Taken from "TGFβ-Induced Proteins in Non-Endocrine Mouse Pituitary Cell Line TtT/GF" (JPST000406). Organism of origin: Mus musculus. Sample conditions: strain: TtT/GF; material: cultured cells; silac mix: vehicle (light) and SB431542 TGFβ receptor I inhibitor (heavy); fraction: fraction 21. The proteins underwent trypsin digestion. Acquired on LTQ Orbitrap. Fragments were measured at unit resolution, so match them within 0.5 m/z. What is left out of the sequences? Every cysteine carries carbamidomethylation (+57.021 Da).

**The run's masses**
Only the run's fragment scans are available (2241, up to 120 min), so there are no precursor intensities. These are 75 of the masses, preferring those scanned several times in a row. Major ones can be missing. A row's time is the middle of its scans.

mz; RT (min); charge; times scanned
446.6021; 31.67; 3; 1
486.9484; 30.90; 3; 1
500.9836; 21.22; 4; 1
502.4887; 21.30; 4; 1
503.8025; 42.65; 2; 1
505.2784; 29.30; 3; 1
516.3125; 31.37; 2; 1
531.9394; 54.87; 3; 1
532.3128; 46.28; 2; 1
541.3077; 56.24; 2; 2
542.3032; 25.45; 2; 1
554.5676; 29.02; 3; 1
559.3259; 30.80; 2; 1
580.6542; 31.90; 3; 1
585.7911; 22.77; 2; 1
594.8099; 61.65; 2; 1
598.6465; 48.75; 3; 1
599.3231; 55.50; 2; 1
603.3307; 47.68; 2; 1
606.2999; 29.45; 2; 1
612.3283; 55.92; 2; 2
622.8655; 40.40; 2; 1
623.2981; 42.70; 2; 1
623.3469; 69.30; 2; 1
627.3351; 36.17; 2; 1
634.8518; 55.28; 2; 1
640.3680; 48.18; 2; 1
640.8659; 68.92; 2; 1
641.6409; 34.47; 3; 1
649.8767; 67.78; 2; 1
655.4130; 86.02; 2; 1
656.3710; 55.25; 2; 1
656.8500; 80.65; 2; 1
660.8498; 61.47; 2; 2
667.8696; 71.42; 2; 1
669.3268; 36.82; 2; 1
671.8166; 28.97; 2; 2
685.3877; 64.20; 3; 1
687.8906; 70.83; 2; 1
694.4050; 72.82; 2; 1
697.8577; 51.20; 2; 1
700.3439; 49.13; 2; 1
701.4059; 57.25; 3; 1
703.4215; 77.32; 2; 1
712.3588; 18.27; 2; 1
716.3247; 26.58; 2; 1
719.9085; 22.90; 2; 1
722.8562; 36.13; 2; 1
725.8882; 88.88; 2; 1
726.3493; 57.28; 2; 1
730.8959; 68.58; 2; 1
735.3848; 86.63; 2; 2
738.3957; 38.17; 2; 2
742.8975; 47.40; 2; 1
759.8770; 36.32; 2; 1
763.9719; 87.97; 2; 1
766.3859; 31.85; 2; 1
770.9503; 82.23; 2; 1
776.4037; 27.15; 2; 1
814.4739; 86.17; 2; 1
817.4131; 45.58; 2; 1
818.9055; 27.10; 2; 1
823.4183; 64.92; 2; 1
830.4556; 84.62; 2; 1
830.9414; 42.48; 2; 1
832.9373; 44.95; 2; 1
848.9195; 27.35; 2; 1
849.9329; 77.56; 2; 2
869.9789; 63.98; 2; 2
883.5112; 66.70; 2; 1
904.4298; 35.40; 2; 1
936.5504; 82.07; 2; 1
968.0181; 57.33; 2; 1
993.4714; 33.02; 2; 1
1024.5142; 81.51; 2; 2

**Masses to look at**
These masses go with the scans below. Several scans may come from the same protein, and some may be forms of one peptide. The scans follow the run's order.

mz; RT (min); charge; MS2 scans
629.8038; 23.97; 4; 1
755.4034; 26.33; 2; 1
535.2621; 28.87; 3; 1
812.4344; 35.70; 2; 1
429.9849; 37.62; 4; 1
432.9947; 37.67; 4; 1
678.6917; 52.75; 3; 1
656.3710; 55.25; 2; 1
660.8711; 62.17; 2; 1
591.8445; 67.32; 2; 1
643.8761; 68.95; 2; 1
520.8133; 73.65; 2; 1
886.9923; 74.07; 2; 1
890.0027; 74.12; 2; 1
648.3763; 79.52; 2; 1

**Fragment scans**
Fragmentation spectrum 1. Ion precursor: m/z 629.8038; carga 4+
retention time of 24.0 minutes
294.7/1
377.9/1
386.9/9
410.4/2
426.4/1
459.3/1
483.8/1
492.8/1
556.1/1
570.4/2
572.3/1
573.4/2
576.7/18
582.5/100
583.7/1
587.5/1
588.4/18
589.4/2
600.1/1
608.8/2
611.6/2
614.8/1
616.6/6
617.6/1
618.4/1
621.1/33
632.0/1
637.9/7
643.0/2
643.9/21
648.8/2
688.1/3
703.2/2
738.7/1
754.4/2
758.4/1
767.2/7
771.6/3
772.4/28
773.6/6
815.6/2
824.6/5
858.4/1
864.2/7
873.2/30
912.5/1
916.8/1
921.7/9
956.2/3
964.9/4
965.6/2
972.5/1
Ranked matches:
#1 R[+6.0201]PGAAEPSPDGTTGHTYNQYTQR[+6.0201] | 0.99
Fragment annotation:
- y4, 573.4
- y11++, 688.1
- y13++ +GT, 767.2
- y14++ +D, 824.6
- y15++ +P, 873.2
- y15+++, 582.5
- y17++ +PS, 964.9
- y17+++, 643.9
- b6, 588.4
- b8 +PS, 772.4
- b8++, 386.9
- y17-H2O++, 956.2
- b6-H2O, 570.4
- b8-H2O, 754.4
- y15-H2O+++ or y15-NH3+++, 576.7
- b6 iso1, 589.4
- b8 iso1, 773.6

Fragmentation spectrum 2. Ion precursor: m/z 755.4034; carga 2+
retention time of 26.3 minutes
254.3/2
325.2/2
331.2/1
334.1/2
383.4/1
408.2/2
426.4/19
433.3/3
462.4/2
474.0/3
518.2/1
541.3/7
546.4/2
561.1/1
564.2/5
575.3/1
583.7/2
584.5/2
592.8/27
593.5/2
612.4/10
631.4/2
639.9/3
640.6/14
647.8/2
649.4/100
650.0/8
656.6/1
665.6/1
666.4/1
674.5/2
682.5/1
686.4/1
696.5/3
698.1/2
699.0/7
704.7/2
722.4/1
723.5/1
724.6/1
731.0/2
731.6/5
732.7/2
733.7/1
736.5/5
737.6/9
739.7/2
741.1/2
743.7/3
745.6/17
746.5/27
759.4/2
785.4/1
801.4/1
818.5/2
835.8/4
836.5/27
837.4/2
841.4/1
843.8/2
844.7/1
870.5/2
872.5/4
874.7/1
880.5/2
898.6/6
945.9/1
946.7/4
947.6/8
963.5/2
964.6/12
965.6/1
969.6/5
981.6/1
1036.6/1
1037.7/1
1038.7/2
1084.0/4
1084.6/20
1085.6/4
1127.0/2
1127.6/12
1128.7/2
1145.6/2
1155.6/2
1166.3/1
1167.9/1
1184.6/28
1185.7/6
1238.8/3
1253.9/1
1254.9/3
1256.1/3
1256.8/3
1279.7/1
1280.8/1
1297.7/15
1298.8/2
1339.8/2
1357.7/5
Ranked matches:
#1 IVIGYQSHADTATK[+6.0201] | 0.99
Fragment annotation:
- y4, 426.4
- y5 +D, 541.3
- y6 +A, 612.4
- y8 +SH, 836.5
- y9 +Q, 964.6
- y10 +Y, 1127.6
- y11 +G, 1184.6
- y11++, 592.8
- y12 +I, 1297.7
- y12++, 649.4
- y13++ +V, 699.0
- b5, 546.4
- b6 +Q, 674.5
- b8 +SH, 898.6
- b9 +A, 969.6
- b10 +D, 1084.6
- b11 +T, 1185.7
- b12 +A, 1256.8
- b13 +T, 1357.7
- y9-H2O, 946.7
- y9-NH3, 947.6
- y12-H2O++, 640.6
- b8-H2O, 880.5
- b12-H2O, 1238.8
- b13-H2O, 1339.8
- precursor-H2O++, 746.5
- y8 iso1, 837.4
- y9 iso1, 965.6
- b10 iso1, 1085.6
- y10 iso1, 1128.7
- y12 iso1, 1298.8

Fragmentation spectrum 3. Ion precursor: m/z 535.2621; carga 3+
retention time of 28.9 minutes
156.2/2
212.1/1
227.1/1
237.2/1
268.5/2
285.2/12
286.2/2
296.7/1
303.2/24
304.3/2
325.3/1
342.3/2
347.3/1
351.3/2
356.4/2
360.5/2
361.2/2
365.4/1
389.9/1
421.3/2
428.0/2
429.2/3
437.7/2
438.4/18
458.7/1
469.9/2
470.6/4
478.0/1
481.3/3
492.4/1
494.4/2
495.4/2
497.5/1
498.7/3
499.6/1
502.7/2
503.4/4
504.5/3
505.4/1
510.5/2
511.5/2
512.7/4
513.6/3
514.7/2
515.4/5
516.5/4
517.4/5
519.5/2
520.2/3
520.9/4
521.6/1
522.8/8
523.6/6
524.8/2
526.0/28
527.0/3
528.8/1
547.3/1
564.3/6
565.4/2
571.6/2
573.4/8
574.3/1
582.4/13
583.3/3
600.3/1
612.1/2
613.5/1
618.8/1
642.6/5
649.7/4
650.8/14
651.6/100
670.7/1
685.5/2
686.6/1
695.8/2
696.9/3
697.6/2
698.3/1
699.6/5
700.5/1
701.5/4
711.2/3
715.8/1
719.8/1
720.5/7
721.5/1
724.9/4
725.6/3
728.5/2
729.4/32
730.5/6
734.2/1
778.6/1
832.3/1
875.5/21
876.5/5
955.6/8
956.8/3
Ranked matches:
#1 R[+6.0201]TGCTFPEK[+6.0201]PDFH | 0.99
Fragment annotation:
- y1 +H, 156.2
- y2 +F, 303.2
- y4 +PD, 515.4
- y7 +PEK[+6.0201], 875.5
- y7++, 438.4
- b4, 481.3
- b5 +T, 582.4
- b6 +F, 729.4
- b8 +PE, 955.6
- b11++ +K[+6.0201]PD, 651.6
- y2-H2O, 285.2
- b5-H2O, 564.3
- b5 iso1, 583.3
- b6 iso1, 730.5
- y7 iso1, 876.5
- b8 iso1, 956.8

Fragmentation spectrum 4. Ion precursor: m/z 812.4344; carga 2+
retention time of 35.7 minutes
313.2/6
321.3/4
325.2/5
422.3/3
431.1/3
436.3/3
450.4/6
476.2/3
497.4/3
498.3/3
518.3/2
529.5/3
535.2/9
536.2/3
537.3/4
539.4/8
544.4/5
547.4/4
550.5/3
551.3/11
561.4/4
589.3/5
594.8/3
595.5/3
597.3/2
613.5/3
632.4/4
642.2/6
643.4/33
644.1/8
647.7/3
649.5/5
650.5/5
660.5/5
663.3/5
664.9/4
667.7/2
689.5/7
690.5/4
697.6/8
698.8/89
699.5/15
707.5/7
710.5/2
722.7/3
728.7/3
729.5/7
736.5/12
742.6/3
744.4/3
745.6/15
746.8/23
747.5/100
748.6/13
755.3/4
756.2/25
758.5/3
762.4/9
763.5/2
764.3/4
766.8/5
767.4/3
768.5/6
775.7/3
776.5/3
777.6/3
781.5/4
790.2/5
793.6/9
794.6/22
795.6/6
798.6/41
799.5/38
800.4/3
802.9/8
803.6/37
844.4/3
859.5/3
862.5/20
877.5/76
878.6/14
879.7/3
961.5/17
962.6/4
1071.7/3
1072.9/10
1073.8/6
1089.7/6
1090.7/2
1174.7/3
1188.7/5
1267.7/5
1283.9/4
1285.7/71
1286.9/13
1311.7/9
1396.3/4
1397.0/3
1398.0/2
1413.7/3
Ranked matches:
#1 LPQPVQVDPVTHCK[+6.0201] | 0.99
Fragment annotation:
- y2 +CK[+6.0201], 313.2
- y3 +H, 450.4
- y4 +T, 551.3
- y5 +V, 650.5
- y6 +P, 747.5
- y7 +D, 862.5
- y8 +V, 961.5
- y9 +Q, 1089.7
- y10 +V, 1188.7
- y11 +P, 1285.7
- y11++, 643.4
- y12 +Q, 1413.7
- y13++ +P, 756.2
- b4, 436.3
- b5 +V, 535.2
- b7 +QV, 762.4
- b8 +D, 877.5
- b11 +PVT, 1174.7
- b12 +H, 1311.7
- b13++ +C, 736.5
- y5-H2O, 632.4
- y6-H2O, 729.5
- y7-H2O, 844.4
- y11-H2O, 1267.7
- b3-H2O, 321.3
- b5-NH3, 518.3
- b8-H2O, 859.5
- precursor-H2O++, 803.6
- b5 iso1, 536.2
- y6 iso1, 748.6
- b7 iso1, 763.5
- b8 iso1, 878.6
- y8 iso1, 962.6
- y9 iso1, 1090.7

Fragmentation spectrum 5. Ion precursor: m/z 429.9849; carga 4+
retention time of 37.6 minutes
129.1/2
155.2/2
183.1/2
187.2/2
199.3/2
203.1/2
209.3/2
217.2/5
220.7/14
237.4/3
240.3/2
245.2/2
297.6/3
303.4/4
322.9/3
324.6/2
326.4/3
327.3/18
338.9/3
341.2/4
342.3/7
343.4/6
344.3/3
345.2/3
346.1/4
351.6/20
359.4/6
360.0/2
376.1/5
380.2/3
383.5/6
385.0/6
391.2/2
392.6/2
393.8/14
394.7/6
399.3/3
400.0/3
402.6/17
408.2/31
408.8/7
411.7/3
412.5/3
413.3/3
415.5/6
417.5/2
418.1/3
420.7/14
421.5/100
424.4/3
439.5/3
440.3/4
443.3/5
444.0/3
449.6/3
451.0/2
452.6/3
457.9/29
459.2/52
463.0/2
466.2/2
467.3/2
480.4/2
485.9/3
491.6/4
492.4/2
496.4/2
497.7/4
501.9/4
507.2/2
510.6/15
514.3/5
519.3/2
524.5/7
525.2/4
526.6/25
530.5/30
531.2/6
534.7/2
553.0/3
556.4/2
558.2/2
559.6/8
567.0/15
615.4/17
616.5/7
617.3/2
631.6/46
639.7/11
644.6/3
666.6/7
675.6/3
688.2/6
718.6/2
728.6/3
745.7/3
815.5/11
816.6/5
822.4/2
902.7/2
Ranked matches:
#1 KVDIPLHVPYDHQR | 0.99
Fragment annotation:
- y2 +QR, 303.4
- y3 +H, 440.3
- y3++, 220.7
- y5 +YD, 718.6
- y6 +P, 815.5
- y6++, 408.2
- y7++ +V, 457.9
- y8++ +H, 526.6
- y8+++, 351.6
- y10++ +PL, 631.6
- y10+++, 421.5
- y11+++ +I, 459.2
- y13+++ +VD, 530.5
- b6, 666.6
- b7++ +H, 402.6
- b8 +V, 902.7
- b11++ +PYD, 639.7
- y6 iso1, 816.6

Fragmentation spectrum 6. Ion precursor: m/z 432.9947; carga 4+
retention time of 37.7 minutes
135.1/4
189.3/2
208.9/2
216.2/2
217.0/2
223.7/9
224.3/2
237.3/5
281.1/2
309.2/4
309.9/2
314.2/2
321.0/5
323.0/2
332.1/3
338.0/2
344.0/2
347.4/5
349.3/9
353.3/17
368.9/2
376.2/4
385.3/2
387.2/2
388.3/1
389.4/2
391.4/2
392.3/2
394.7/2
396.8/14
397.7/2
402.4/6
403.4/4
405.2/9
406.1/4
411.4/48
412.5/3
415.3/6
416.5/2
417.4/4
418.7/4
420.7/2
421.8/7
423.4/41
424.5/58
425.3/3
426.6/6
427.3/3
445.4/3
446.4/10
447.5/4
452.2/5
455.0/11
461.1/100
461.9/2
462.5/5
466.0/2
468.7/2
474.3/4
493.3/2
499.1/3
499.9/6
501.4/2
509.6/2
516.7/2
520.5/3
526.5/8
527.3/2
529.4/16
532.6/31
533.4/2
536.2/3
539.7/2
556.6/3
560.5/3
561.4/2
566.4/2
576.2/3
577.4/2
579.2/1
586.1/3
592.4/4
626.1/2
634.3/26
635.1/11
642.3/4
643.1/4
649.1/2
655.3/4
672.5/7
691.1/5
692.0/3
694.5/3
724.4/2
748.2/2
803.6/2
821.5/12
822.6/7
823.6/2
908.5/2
Ranked matches:
#1 K[+6.0201]VDIPLHVPYDHQR[+6.0201] | 0.99
Fragment annotation:
- y2 +QR[+6.0201], 309.2
- y3 +H, 446.4
- y3++, 223.7
- y5 +YD, 724.4
- y6 +P, 821.5
- y6++, 411.4
- y8++ +HV, 529.4
- y8+++, 353.3
- y10++ +PL, 634.3
- y10+++, 423.4
- y13+++ +VDI, 532.6
- b3 +K[+6.0201]VD, 349.3
- b6 +IPL, 672.5
- b7++ +H, 405.2
- b8++ +V, 455.0
- y7++ or y11+++, 461.1
- y3 iso1, 447.5
- y6 iso1, 822.6

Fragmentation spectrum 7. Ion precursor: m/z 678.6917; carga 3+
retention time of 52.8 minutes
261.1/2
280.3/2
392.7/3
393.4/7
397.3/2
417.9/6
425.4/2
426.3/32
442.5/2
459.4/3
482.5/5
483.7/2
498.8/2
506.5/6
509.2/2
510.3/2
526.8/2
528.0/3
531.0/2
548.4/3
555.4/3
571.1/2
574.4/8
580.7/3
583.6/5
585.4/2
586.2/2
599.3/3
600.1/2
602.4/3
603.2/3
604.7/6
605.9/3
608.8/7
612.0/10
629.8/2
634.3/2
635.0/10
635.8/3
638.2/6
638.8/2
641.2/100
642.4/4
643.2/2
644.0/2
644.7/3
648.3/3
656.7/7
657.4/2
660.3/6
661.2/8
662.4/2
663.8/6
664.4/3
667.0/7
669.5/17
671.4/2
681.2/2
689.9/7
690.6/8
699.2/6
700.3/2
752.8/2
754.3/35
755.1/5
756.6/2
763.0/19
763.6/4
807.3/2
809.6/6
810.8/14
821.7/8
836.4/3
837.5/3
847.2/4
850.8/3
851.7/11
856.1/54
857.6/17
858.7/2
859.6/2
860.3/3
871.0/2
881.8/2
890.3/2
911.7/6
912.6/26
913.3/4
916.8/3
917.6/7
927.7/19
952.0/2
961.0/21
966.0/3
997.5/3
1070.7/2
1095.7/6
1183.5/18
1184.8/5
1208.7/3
Ranked matches:
#1 LPLWQQACADPNK[+6.0201]IPDR[+6.0201] | 0.99
Fragment annotation:
- y3 +PDR[+6.0201], 393.4
- y6 +NK[+6.0201]I, 754.3
- y7 +P, 851.7
- y7++, 426.3
- y11++, 635.0
- y13++ +QQ, 763.0
- y14++ +W, 856.1
- y15++ +L, 912.6
- y16++ +P, 961.0
- b7, 837.5
- b8 +C, 997.5
- b10 +AD, 1183.5
- b16++, 927.7
- b11++ or y16+++, 641.2

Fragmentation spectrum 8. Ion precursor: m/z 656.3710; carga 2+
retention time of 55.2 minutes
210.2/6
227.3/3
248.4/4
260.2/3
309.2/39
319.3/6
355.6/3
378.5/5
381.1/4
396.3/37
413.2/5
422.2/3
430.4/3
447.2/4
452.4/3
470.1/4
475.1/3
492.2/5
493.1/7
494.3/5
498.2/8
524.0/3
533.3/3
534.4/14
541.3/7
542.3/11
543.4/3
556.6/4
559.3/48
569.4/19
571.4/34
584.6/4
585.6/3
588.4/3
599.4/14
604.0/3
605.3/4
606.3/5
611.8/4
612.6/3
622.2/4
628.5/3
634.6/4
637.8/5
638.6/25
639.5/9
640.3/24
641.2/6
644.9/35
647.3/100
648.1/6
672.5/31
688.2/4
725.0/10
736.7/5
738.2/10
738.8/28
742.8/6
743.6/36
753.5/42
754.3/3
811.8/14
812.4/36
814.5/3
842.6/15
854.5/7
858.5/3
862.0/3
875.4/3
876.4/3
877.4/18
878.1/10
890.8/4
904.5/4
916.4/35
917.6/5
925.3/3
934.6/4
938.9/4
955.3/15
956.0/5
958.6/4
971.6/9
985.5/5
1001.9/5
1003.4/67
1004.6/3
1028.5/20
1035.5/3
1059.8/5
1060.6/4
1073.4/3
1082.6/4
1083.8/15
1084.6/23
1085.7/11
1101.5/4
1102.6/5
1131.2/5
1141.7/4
Ranked matches:
#1 AVLGEVALYSGAR[+6.0201] | 0.99
Fragment annotation:
- y3 +GAR[+6.0201], 309.2
- y4 +S, 396.3
- y5 +Y, 559.3
- y6 +L, 672.5
- y7 +A, 743.6
- y8 +V, 842.6
- y9 +E, 971.6
- y10 +G, 1028.5
- y11 +L, 1141.7
- y11++, 571.4
- b5, 470.1
- b6 +V, 569.4
- b7 +A, 640.3
- b8 +L, 753.5
- b9 +Y, 916.4
- b10 +S, 1003.4
- y5-NH3, 542.3
- b5-H2O, 452.4
- b10-H2O, 985.5
- precursor-H2O++, 647.3
- y5-NH3 iso1, 543.4
- b7 iso1, 641.2
- b8 iso1, 754.3

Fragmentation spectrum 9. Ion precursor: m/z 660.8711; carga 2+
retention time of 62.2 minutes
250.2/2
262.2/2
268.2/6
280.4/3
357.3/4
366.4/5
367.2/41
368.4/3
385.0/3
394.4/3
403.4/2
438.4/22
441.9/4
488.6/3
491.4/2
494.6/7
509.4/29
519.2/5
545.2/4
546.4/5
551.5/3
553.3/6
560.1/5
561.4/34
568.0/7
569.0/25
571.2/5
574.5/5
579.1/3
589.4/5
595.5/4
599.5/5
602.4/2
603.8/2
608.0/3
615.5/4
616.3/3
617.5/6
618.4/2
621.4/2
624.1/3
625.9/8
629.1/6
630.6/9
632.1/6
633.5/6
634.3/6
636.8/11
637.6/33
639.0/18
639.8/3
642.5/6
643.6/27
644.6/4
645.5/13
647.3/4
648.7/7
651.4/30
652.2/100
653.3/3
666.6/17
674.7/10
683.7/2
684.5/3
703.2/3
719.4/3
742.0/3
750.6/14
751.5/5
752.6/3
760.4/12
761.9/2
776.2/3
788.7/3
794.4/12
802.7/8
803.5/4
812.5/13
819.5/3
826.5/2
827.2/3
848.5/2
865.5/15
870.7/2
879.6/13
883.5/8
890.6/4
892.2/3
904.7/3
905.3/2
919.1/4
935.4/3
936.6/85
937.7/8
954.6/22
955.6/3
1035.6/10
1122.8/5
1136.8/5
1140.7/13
Ranked matches:
#1 LATVGELQAAWR[+6.0201] | 0.99
Fragment annotation:
- y2 +WR[+6.0201], 367.2
- y3 +A, 438.4
- y4 +A, 509.4
- y5 +Q, 637.6
- y6 +L, 750.6
- y7 +E, 879.6
- y8 +G, 936.6
- y9 +V, 1035.6
- y10 +T, 1136.8
- y10++, 569.0
- b7, 684.5
- b8 +Q, 812.5
- b9 +A, 883.5
- b10 +A, 954.6
- b11 +W, 1140.7
- y4-H2O, 491.4
- b3-H2O, 268.2
- b7-H2O, 666.6
- b8-H2O, 794.4
- b9-H2O, 865.5
- a4, 357.3
- precursor-H2O++, 652.2
- y2 iso1, 368.4
- y6 iso1, 751.5
- b10 iso1, 955.6

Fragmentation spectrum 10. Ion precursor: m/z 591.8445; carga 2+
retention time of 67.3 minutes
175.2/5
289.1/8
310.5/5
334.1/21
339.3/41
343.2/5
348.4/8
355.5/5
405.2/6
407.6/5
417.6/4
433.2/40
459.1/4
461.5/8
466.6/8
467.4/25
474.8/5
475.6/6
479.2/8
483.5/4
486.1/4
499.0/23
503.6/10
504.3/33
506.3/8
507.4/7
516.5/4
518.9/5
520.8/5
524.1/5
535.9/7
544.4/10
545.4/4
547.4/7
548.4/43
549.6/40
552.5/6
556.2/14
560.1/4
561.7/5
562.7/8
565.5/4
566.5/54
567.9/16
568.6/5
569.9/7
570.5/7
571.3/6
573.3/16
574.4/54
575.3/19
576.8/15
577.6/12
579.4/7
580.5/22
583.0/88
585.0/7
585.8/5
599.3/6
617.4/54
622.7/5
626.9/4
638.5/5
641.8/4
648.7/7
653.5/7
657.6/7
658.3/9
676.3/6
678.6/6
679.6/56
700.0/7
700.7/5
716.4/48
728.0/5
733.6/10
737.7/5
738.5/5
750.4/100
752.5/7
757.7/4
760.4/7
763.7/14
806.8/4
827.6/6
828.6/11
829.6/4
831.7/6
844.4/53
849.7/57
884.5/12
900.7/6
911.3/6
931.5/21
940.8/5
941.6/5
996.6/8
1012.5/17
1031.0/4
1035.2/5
Ranked matches:
#1 DAFVAIVQSVK[+6.0201] | 0.99
Fragment annotation:
- y3 +SVK[+6.0201], 339.3
- y4 +Q, 467.4
- y5 +V, 566.5
- y6 +I, 679.6
- y7 +A, 750.4
- y8 +V, 849.7
- y9 +F, 996.6
- y9++, 499.0
- b3 +DAF, 334.1
- b4 +V, 433.2
- b5 +A, 504.3
- b6 +I, 617.4
- b7 +V, 716.4
- b8 +Q, 844.4
- b9 +S, 931.5
- b6-H2O, 599.3
- b10-H2O, 1012.5
- a4, 405.2
- precursor-H2O++, 583.0

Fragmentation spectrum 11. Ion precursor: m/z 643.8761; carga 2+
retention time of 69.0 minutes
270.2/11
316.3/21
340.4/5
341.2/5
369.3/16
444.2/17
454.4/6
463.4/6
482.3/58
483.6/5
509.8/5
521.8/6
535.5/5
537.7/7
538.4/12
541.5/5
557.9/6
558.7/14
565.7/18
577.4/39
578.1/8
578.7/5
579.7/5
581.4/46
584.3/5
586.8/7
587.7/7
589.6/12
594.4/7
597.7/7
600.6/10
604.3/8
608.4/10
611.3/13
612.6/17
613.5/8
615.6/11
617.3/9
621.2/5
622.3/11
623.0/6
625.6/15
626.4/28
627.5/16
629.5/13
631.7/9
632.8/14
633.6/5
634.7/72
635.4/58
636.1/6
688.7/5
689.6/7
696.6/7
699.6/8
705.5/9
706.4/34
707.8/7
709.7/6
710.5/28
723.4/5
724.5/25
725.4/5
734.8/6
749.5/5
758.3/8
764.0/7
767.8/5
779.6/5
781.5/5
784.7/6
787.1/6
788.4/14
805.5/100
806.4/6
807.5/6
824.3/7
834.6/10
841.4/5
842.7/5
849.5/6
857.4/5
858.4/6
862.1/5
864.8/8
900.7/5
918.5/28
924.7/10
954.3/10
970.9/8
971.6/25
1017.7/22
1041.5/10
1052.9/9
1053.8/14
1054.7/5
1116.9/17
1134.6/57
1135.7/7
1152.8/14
Ranked matches:
#1 AVVVLVENFYK[+6.0201] | 0.99
Fragment annotation:
- y2 +YK[+6.0201], 316.3
- y3 +F, 463.4
- y4 +N, 577.4
- y5 +E, 706.4
- y6 +V, 805.5
- y7 +L, 918.5
- y8 +V, 1017.7
- y10++ +VV, 608.4
- b3 +AVV, 270.2
- b4 +V, 369.3
- b5 +L, 482.3
- b6 +V, 581.4
- b7 +E, 710.5
- b9 +NF, 971.6
- b10 +Y, 1134.6
- y6-NH3, 788.4
- b8-NH3, 807.5
- a5, 454.4
- precursor-H2O++, 634.7
- y6 iso1, 806.4
- b10 iso1, 1135.7

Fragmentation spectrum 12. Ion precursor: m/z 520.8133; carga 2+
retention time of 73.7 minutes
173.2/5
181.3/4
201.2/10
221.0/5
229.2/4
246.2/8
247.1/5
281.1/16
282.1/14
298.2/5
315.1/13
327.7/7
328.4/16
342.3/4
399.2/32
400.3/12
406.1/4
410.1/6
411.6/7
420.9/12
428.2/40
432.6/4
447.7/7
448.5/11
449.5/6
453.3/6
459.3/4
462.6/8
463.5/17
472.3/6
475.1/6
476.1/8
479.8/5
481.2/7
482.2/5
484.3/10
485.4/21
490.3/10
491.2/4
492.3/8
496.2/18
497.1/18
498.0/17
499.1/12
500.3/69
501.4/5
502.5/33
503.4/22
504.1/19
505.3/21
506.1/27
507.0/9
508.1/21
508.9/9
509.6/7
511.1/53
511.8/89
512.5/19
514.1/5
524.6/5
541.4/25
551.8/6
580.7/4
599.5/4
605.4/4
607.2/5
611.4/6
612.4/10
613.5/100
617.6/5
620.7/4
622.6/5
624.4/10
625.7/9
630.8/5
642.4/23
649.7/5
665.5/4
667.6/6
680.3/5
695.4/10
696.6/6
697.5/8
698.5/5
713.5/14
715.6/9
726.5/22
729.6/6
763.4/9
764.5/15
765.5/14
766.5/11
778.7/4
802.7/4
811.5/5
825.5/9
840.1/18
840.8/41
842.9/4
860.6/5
Ranked matches:
#1 SLNILTAFR[+6.0201] | 0.99
Fragment annotation:
- y1 +R[+6.0201], 181.3
- y2 +F, 328.4
- y3 +A, 399.2
- y4 +T, 500.3
- y5 +L, 613.5
- y6 +I, 726.5
- y7 +N, 840.8
- y7++, 420.9
- b2 +SL, 201.2
- b3 +N, 315.1
- b4 +I, 428.2
- b5 +L, 541.4
- b6 +T, 642.4
- b7 +A, 713.5
- b8 +F, 860.6
- b3-NH3, 298.2
- b6-H2O, 624.4
- b7-H2O, 695.4
- a2, 173.2
- precursor-H2O++, 511.8
- y3 iso1, 400.3
- y4 iso1, 501.4

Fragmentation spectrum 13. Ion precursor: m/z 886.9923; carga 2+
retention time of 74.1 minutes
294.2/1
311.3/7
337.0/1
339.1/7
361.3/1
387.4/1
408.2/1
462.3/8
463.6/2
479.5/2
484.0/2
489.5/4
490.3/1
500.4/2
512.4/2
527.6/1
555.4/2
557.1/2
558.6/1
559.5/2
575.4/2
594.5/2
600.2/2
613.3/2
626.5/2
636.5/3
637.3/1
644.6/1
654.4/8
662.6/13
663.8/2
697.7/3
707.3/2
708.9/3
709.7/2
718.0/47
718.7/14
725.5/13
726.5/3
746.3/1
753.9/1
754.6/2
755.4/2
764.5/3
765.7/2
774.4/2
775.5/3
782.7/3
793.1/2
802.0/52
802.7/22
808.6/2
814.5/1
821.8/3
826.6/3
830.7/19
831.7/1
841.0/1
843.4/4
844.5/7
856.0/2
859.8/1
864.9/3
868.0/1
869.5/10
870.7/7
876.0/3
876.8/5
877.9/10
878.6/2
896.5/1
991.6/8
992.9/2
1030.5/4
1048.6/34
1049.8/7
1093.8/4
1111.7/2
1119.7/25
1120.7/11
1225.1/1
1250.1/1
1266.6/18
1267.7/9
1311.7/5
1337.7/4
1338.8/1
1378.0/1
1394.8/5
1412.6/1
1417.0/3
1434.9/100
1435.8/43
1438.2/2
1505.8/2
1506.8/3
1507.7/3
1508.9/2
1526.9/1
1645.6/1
Ranked matches:
#1 IGPAPAFAGDTISLTITK | 0.99
Fragment annotation:
- y4, 462.3
- y5 +L, 575.4
- y6 +S, 662.6
- y7 +I, 775.5
- y8 +T, 876.8
- y9 +D, 991.6
- y10 +G, 1048.6
- y11 +A, 1119.7
- y12 +F, 1266.6
- y13 +A, 1337.7
- y14 +P, 1434.9
- y14++, 718.0
- y15 +A, 1505.8
- y16++ +P, 802.0
- y17++ +G, 830.7
- b4, 339.1
- b7 +PAF, 654.4
- b8 +A, 725.5
- b14, 1311.7
- y10-H2O, 1030.5
- b6-H2O, 489.5
- b7-H2O, 636.5
- b9-H2O, 764.5
- b12-H2O, 1093.8
- b15-H2O, 1394.8
- b16-H2O, 1507.7
- a4, 311.3
- a7, 626.5
- a10, 869.5
- precursor-H2O++, 877.9
- b6-H2O iso1, 490.3
- b7-H2O iso1, 637.3
- b8 iso1, 726.5
- y10 iso1, 1049.8
- y11 iso1, 1120.7
- y12 iso1, 1267.7
- y13 iso1, 1338.8
- y14 iso1, 1435.8
- b16-H2O iso1, 1508.9

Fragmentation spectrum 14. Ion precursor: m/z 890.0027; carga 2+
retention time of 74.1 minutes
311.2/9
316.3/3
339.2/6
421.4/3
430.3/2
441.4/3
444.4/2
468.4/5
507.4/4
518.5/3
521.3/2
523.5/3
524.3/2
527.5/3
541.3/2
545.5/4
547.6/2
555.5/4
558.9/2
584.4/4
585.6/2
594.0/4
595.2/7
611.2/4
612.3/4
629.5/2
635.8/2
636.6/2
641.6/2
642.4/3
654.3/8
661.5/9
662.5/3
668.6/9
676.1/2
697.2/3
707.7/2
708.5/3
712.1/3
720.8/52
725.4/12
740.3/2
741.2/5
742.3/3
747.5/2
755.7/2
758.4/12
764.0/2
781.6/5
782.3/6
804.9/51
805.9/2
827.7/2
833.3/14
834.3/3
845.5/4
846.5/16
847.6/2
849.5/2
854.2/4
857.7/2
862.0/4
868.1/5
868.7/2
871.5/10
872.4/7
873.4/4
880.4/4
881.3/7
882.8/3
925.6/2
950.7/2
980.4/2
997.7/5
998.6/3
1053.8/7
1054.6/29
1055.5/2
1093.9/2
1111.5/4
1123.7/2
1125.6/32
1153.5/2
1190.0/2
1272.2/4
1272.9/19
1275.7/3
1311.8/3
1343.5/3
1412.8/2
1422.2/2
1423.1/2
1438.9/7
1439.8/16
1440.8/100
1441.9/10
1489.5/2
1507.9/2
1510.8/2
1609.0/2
Relative to scan 13, the neutral mass is about 6.02 Da heavier. Shared peaks include scan 13's b4, b7, b8 and b14. Shifted by that mass: that scan's y4 to 468.4, y6 to 668.6, y7 to 781.6, y9 to 997.7, y10 to 1054.6.
Ranked matches:
#1 IGPAPAFAGDTISLTITK[+6.0201] | 0.99
Fragment annotation:
- y4, 468.4
- y6 +SL, 668.6
- y7 +I, 781.6
- y9 +DT, 997.7
- y10 +G, 1054.6
- y11 +A, 1125.6
- y12 +F, 1272.9
- y14 +PA, 1440.8
- y14++, 720.8
- y16++ +PA, 804.9
- y17++ +G, 833.3
- b4, 339.2
- b6 +PA, 507.4
- b7 +F, 654.3
- b8 +A, 725.4
- b12, 1111.5
- b14 +SL, 1311.8
- b15 +T, 1412.8
- b16-H2O, 1507.9
- a4, 311.2
- y10 iso1, 1055.5
- y14 iso1, 1441.9

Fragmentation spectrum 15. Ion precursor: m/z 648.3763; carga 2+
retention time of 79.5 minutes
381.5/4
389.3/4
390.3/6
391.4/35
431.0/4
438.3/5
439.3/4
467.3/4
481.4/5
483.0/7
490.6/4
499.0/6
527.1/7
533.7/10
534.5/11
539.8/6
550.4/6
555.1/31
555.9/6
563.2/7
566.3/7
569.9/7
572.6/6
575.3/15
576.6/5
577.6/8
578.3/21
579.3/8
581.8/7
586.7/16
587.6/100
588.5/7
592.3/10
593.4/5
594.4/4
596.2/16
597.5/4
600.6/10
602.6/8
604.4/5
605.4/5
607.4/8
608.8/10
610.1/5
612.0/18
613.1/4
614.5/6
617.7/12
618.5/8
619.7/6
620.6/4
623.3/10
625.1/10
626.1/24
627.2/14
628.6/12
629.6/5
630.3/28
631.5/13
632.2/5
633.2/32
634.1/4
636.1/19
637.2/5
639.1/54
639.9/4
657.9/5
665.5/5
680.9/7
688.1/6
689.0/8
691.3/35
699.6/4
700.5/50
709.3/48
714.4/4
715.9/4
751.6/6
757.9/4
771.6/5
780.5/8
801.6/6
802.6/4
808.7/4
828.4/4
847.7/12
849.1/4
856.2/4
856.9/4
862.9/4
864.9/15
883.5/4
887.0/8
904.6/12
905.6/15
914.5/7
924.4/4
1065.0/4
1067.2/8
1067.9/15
Ranked matches:
#1 EVYGFLPVPLR[+6.0201] | 0.99
Fragment annotation:
- y3 +PLR[+6.0201], 391.4
- y5 +PV, 587.6
- y6 +L, 700.5
- y7 +F, 847.7
- y8 +G, 904.6
- y9 +Y, 1067.9
- y9++, 534.5
- b5, 596.2
- b6 +L, 709.3
- b8 +PV, 905.6
- b5-H2O, 578.3
- b6-H2O, 691.3
- precursor-H2O++, 639.1
- b5-H2O iso1, 579.3
- y5 iso1, 588.5

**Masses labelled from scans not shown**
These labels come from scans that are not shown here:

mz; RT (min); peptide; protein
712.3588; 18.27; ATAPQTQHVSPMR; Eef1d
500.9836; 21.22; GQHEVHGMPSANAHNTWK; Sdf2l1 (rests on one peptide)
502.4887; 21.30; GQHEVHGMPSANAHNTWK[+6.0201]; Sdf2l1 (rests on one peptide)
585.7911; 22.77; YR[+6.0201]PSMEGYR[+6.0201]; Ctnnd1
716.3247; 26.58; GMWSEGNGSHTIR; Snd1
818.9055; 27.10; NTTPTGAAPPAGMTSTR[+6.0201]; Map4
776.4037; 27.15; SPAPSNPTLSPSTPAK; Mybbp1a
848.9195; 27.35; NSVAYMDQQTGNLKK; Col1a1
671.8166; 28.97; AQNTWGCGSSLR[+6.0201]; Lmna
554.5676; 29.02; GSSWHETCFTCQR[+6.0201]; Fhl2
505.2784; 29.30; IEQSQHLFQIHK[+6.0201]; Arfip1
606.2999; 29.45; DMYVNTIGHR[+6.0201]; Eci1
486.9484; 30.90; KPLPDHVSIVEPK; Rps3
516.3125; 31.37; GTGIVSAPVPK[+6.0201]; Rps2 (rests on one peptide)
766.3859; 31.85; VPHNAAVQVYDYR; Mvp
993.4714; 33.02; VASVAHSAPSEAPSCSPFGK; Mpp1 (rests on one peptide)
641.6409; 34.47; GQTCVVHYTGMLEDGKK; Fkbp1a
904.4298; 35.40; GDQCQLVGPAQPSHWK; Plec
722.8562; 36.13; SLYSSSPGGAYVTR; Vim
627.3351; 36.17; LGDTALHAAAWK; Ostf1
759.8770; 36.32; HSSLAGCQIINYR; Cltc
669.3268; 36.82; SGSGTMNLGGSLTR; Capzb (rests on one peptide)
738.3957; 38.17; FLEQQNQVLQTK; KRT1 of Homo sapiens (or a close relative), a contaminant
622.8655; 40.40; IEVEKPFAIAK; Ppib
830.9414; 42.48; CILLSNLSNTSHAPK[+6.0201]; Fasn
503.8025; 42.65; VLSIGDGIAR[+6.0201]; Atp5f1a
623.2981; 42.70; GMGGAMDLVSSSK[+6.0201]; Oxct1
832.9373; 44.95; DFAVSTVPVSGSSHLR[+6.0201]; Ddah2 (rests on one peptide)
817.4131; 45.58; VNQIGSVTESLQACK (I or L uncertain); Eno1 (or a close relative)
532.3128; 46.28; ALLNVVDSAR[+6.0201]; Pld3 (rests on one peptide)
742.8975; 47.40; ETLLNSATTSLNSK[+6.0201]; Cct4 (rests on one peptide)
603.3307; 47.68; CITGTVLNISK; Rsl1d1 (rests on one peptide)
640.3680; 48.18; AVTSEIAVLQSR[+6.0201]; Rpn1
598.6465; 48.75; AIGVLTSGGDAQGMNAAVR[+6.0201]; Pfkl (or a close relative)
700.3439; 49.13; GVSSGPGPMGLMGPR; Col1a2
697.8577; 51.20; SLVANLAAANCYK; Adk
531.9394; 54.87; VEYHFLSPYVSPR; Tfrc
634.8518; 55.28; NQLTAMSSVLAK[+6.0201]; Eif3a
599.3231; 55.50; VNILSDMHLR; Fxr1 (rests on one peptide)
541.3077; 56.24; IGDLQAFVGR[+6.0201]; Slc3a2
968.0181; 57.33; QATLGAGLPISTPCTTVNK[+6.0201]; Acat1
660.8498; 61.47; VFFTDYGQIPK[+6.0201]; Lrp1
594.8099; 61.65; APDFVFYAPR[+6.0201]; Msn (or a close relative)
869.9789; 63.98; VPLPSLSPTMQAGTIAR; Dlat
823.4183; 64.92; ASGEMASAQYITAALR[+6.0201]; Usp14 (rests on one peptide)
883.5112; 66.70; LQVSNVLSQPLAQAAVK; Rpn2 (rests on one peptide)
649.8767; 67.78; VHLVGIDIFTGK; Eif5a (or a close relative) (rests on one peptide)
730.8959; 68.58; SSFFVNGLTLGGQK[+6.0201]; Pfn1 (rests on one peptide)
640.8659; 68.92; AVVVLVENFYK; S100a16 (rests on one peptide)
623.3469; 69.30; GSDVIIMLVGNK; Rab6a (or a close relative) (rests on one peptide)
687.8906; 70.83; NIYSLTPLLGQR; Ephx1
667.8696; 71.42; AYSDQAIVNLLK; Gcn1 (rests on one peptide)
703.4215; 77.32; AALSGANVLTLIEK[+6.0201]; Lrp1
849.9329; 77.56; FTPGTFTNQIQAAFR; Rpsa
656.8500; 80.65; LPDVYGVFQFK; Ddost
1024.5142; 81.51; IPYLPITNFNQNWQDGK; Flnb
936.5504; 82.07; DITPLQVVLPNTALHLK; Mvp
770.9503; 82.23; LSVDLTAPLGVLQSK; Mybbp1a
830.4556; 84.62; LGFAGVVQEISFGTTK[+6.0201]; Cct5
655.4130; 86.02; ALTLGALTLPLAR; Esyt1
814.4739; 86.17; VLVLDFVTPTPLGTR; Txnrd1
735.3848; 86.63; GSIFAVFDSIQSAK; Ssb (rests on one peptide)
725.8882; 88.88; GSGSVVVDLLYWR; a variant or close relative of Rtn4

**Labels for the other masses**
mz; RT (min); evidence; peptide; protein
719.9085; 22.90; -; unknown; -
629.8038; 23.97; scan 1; R[+6.0201]PGAAEPSPDGTTGHTYNQYTQR[+6.0201]; Fn1
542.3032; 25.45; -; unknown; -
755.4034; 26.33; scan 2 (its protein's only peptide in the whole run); IVIGYQSHADTATK[+6.0201]; Eif4e (rests on one peptide)
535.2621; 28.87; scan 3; R[+6.0201]TGCTFPEK[+6.0201]PDFH; Adk
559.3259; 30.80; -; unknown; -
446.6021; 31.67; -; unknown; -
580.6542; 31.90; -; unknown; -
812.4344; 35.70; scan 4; LPQPVQVDPVTHCK[+6.0201]; Itgb1
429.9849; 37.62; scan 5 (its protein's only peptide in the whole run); KVDIPLHVPYDHQR; Pdgfrb (rests on one peptide)
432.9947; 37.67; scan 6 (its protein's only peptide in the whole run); K[+6.0201]VDIPLHVPYDHQR[+6.0201]; Pdgfrb (rests on one peptide)
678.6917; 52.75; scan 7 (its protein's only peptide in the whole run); LPLWQQACADPNK[+6.0201]IPDR[+6.0201]; Baiap2 (rests on one peptide)
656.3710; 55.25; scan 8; AVLGEVALYSGAR[+6.0201]; Vars1
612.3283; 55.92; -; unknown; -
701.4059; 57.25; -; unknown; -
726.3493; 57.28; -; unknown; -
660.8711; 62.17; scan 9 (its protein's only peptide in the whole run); LATVGELQAAWR[+6.0201]; Vcan (rests on one peptide)
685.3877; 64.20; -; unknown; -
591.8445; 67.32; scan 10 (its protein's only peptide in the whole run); DAFVAIVQSVK[+6.0201]; Anxa6 (rests on one peptide)
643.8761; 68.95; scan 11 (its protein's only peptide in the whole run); AVVVLVENFYK[+6.0201]; S100a16 (rests on one peptide)
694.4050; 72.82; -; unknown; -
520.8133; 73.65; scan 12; SLNILTAFR[+6.0201]; Erp29
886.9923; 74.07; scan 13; IGPAPAFAGDTISLTITK; Fbln2
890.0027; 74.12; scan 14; IGPAPAFAGDTISLTITK[+6.0201]; Fbln2
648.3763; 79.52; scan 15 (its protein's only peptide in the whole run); EVYGFLPVPLR[+6.0201]; Colgalt1 (rests on one peptide)
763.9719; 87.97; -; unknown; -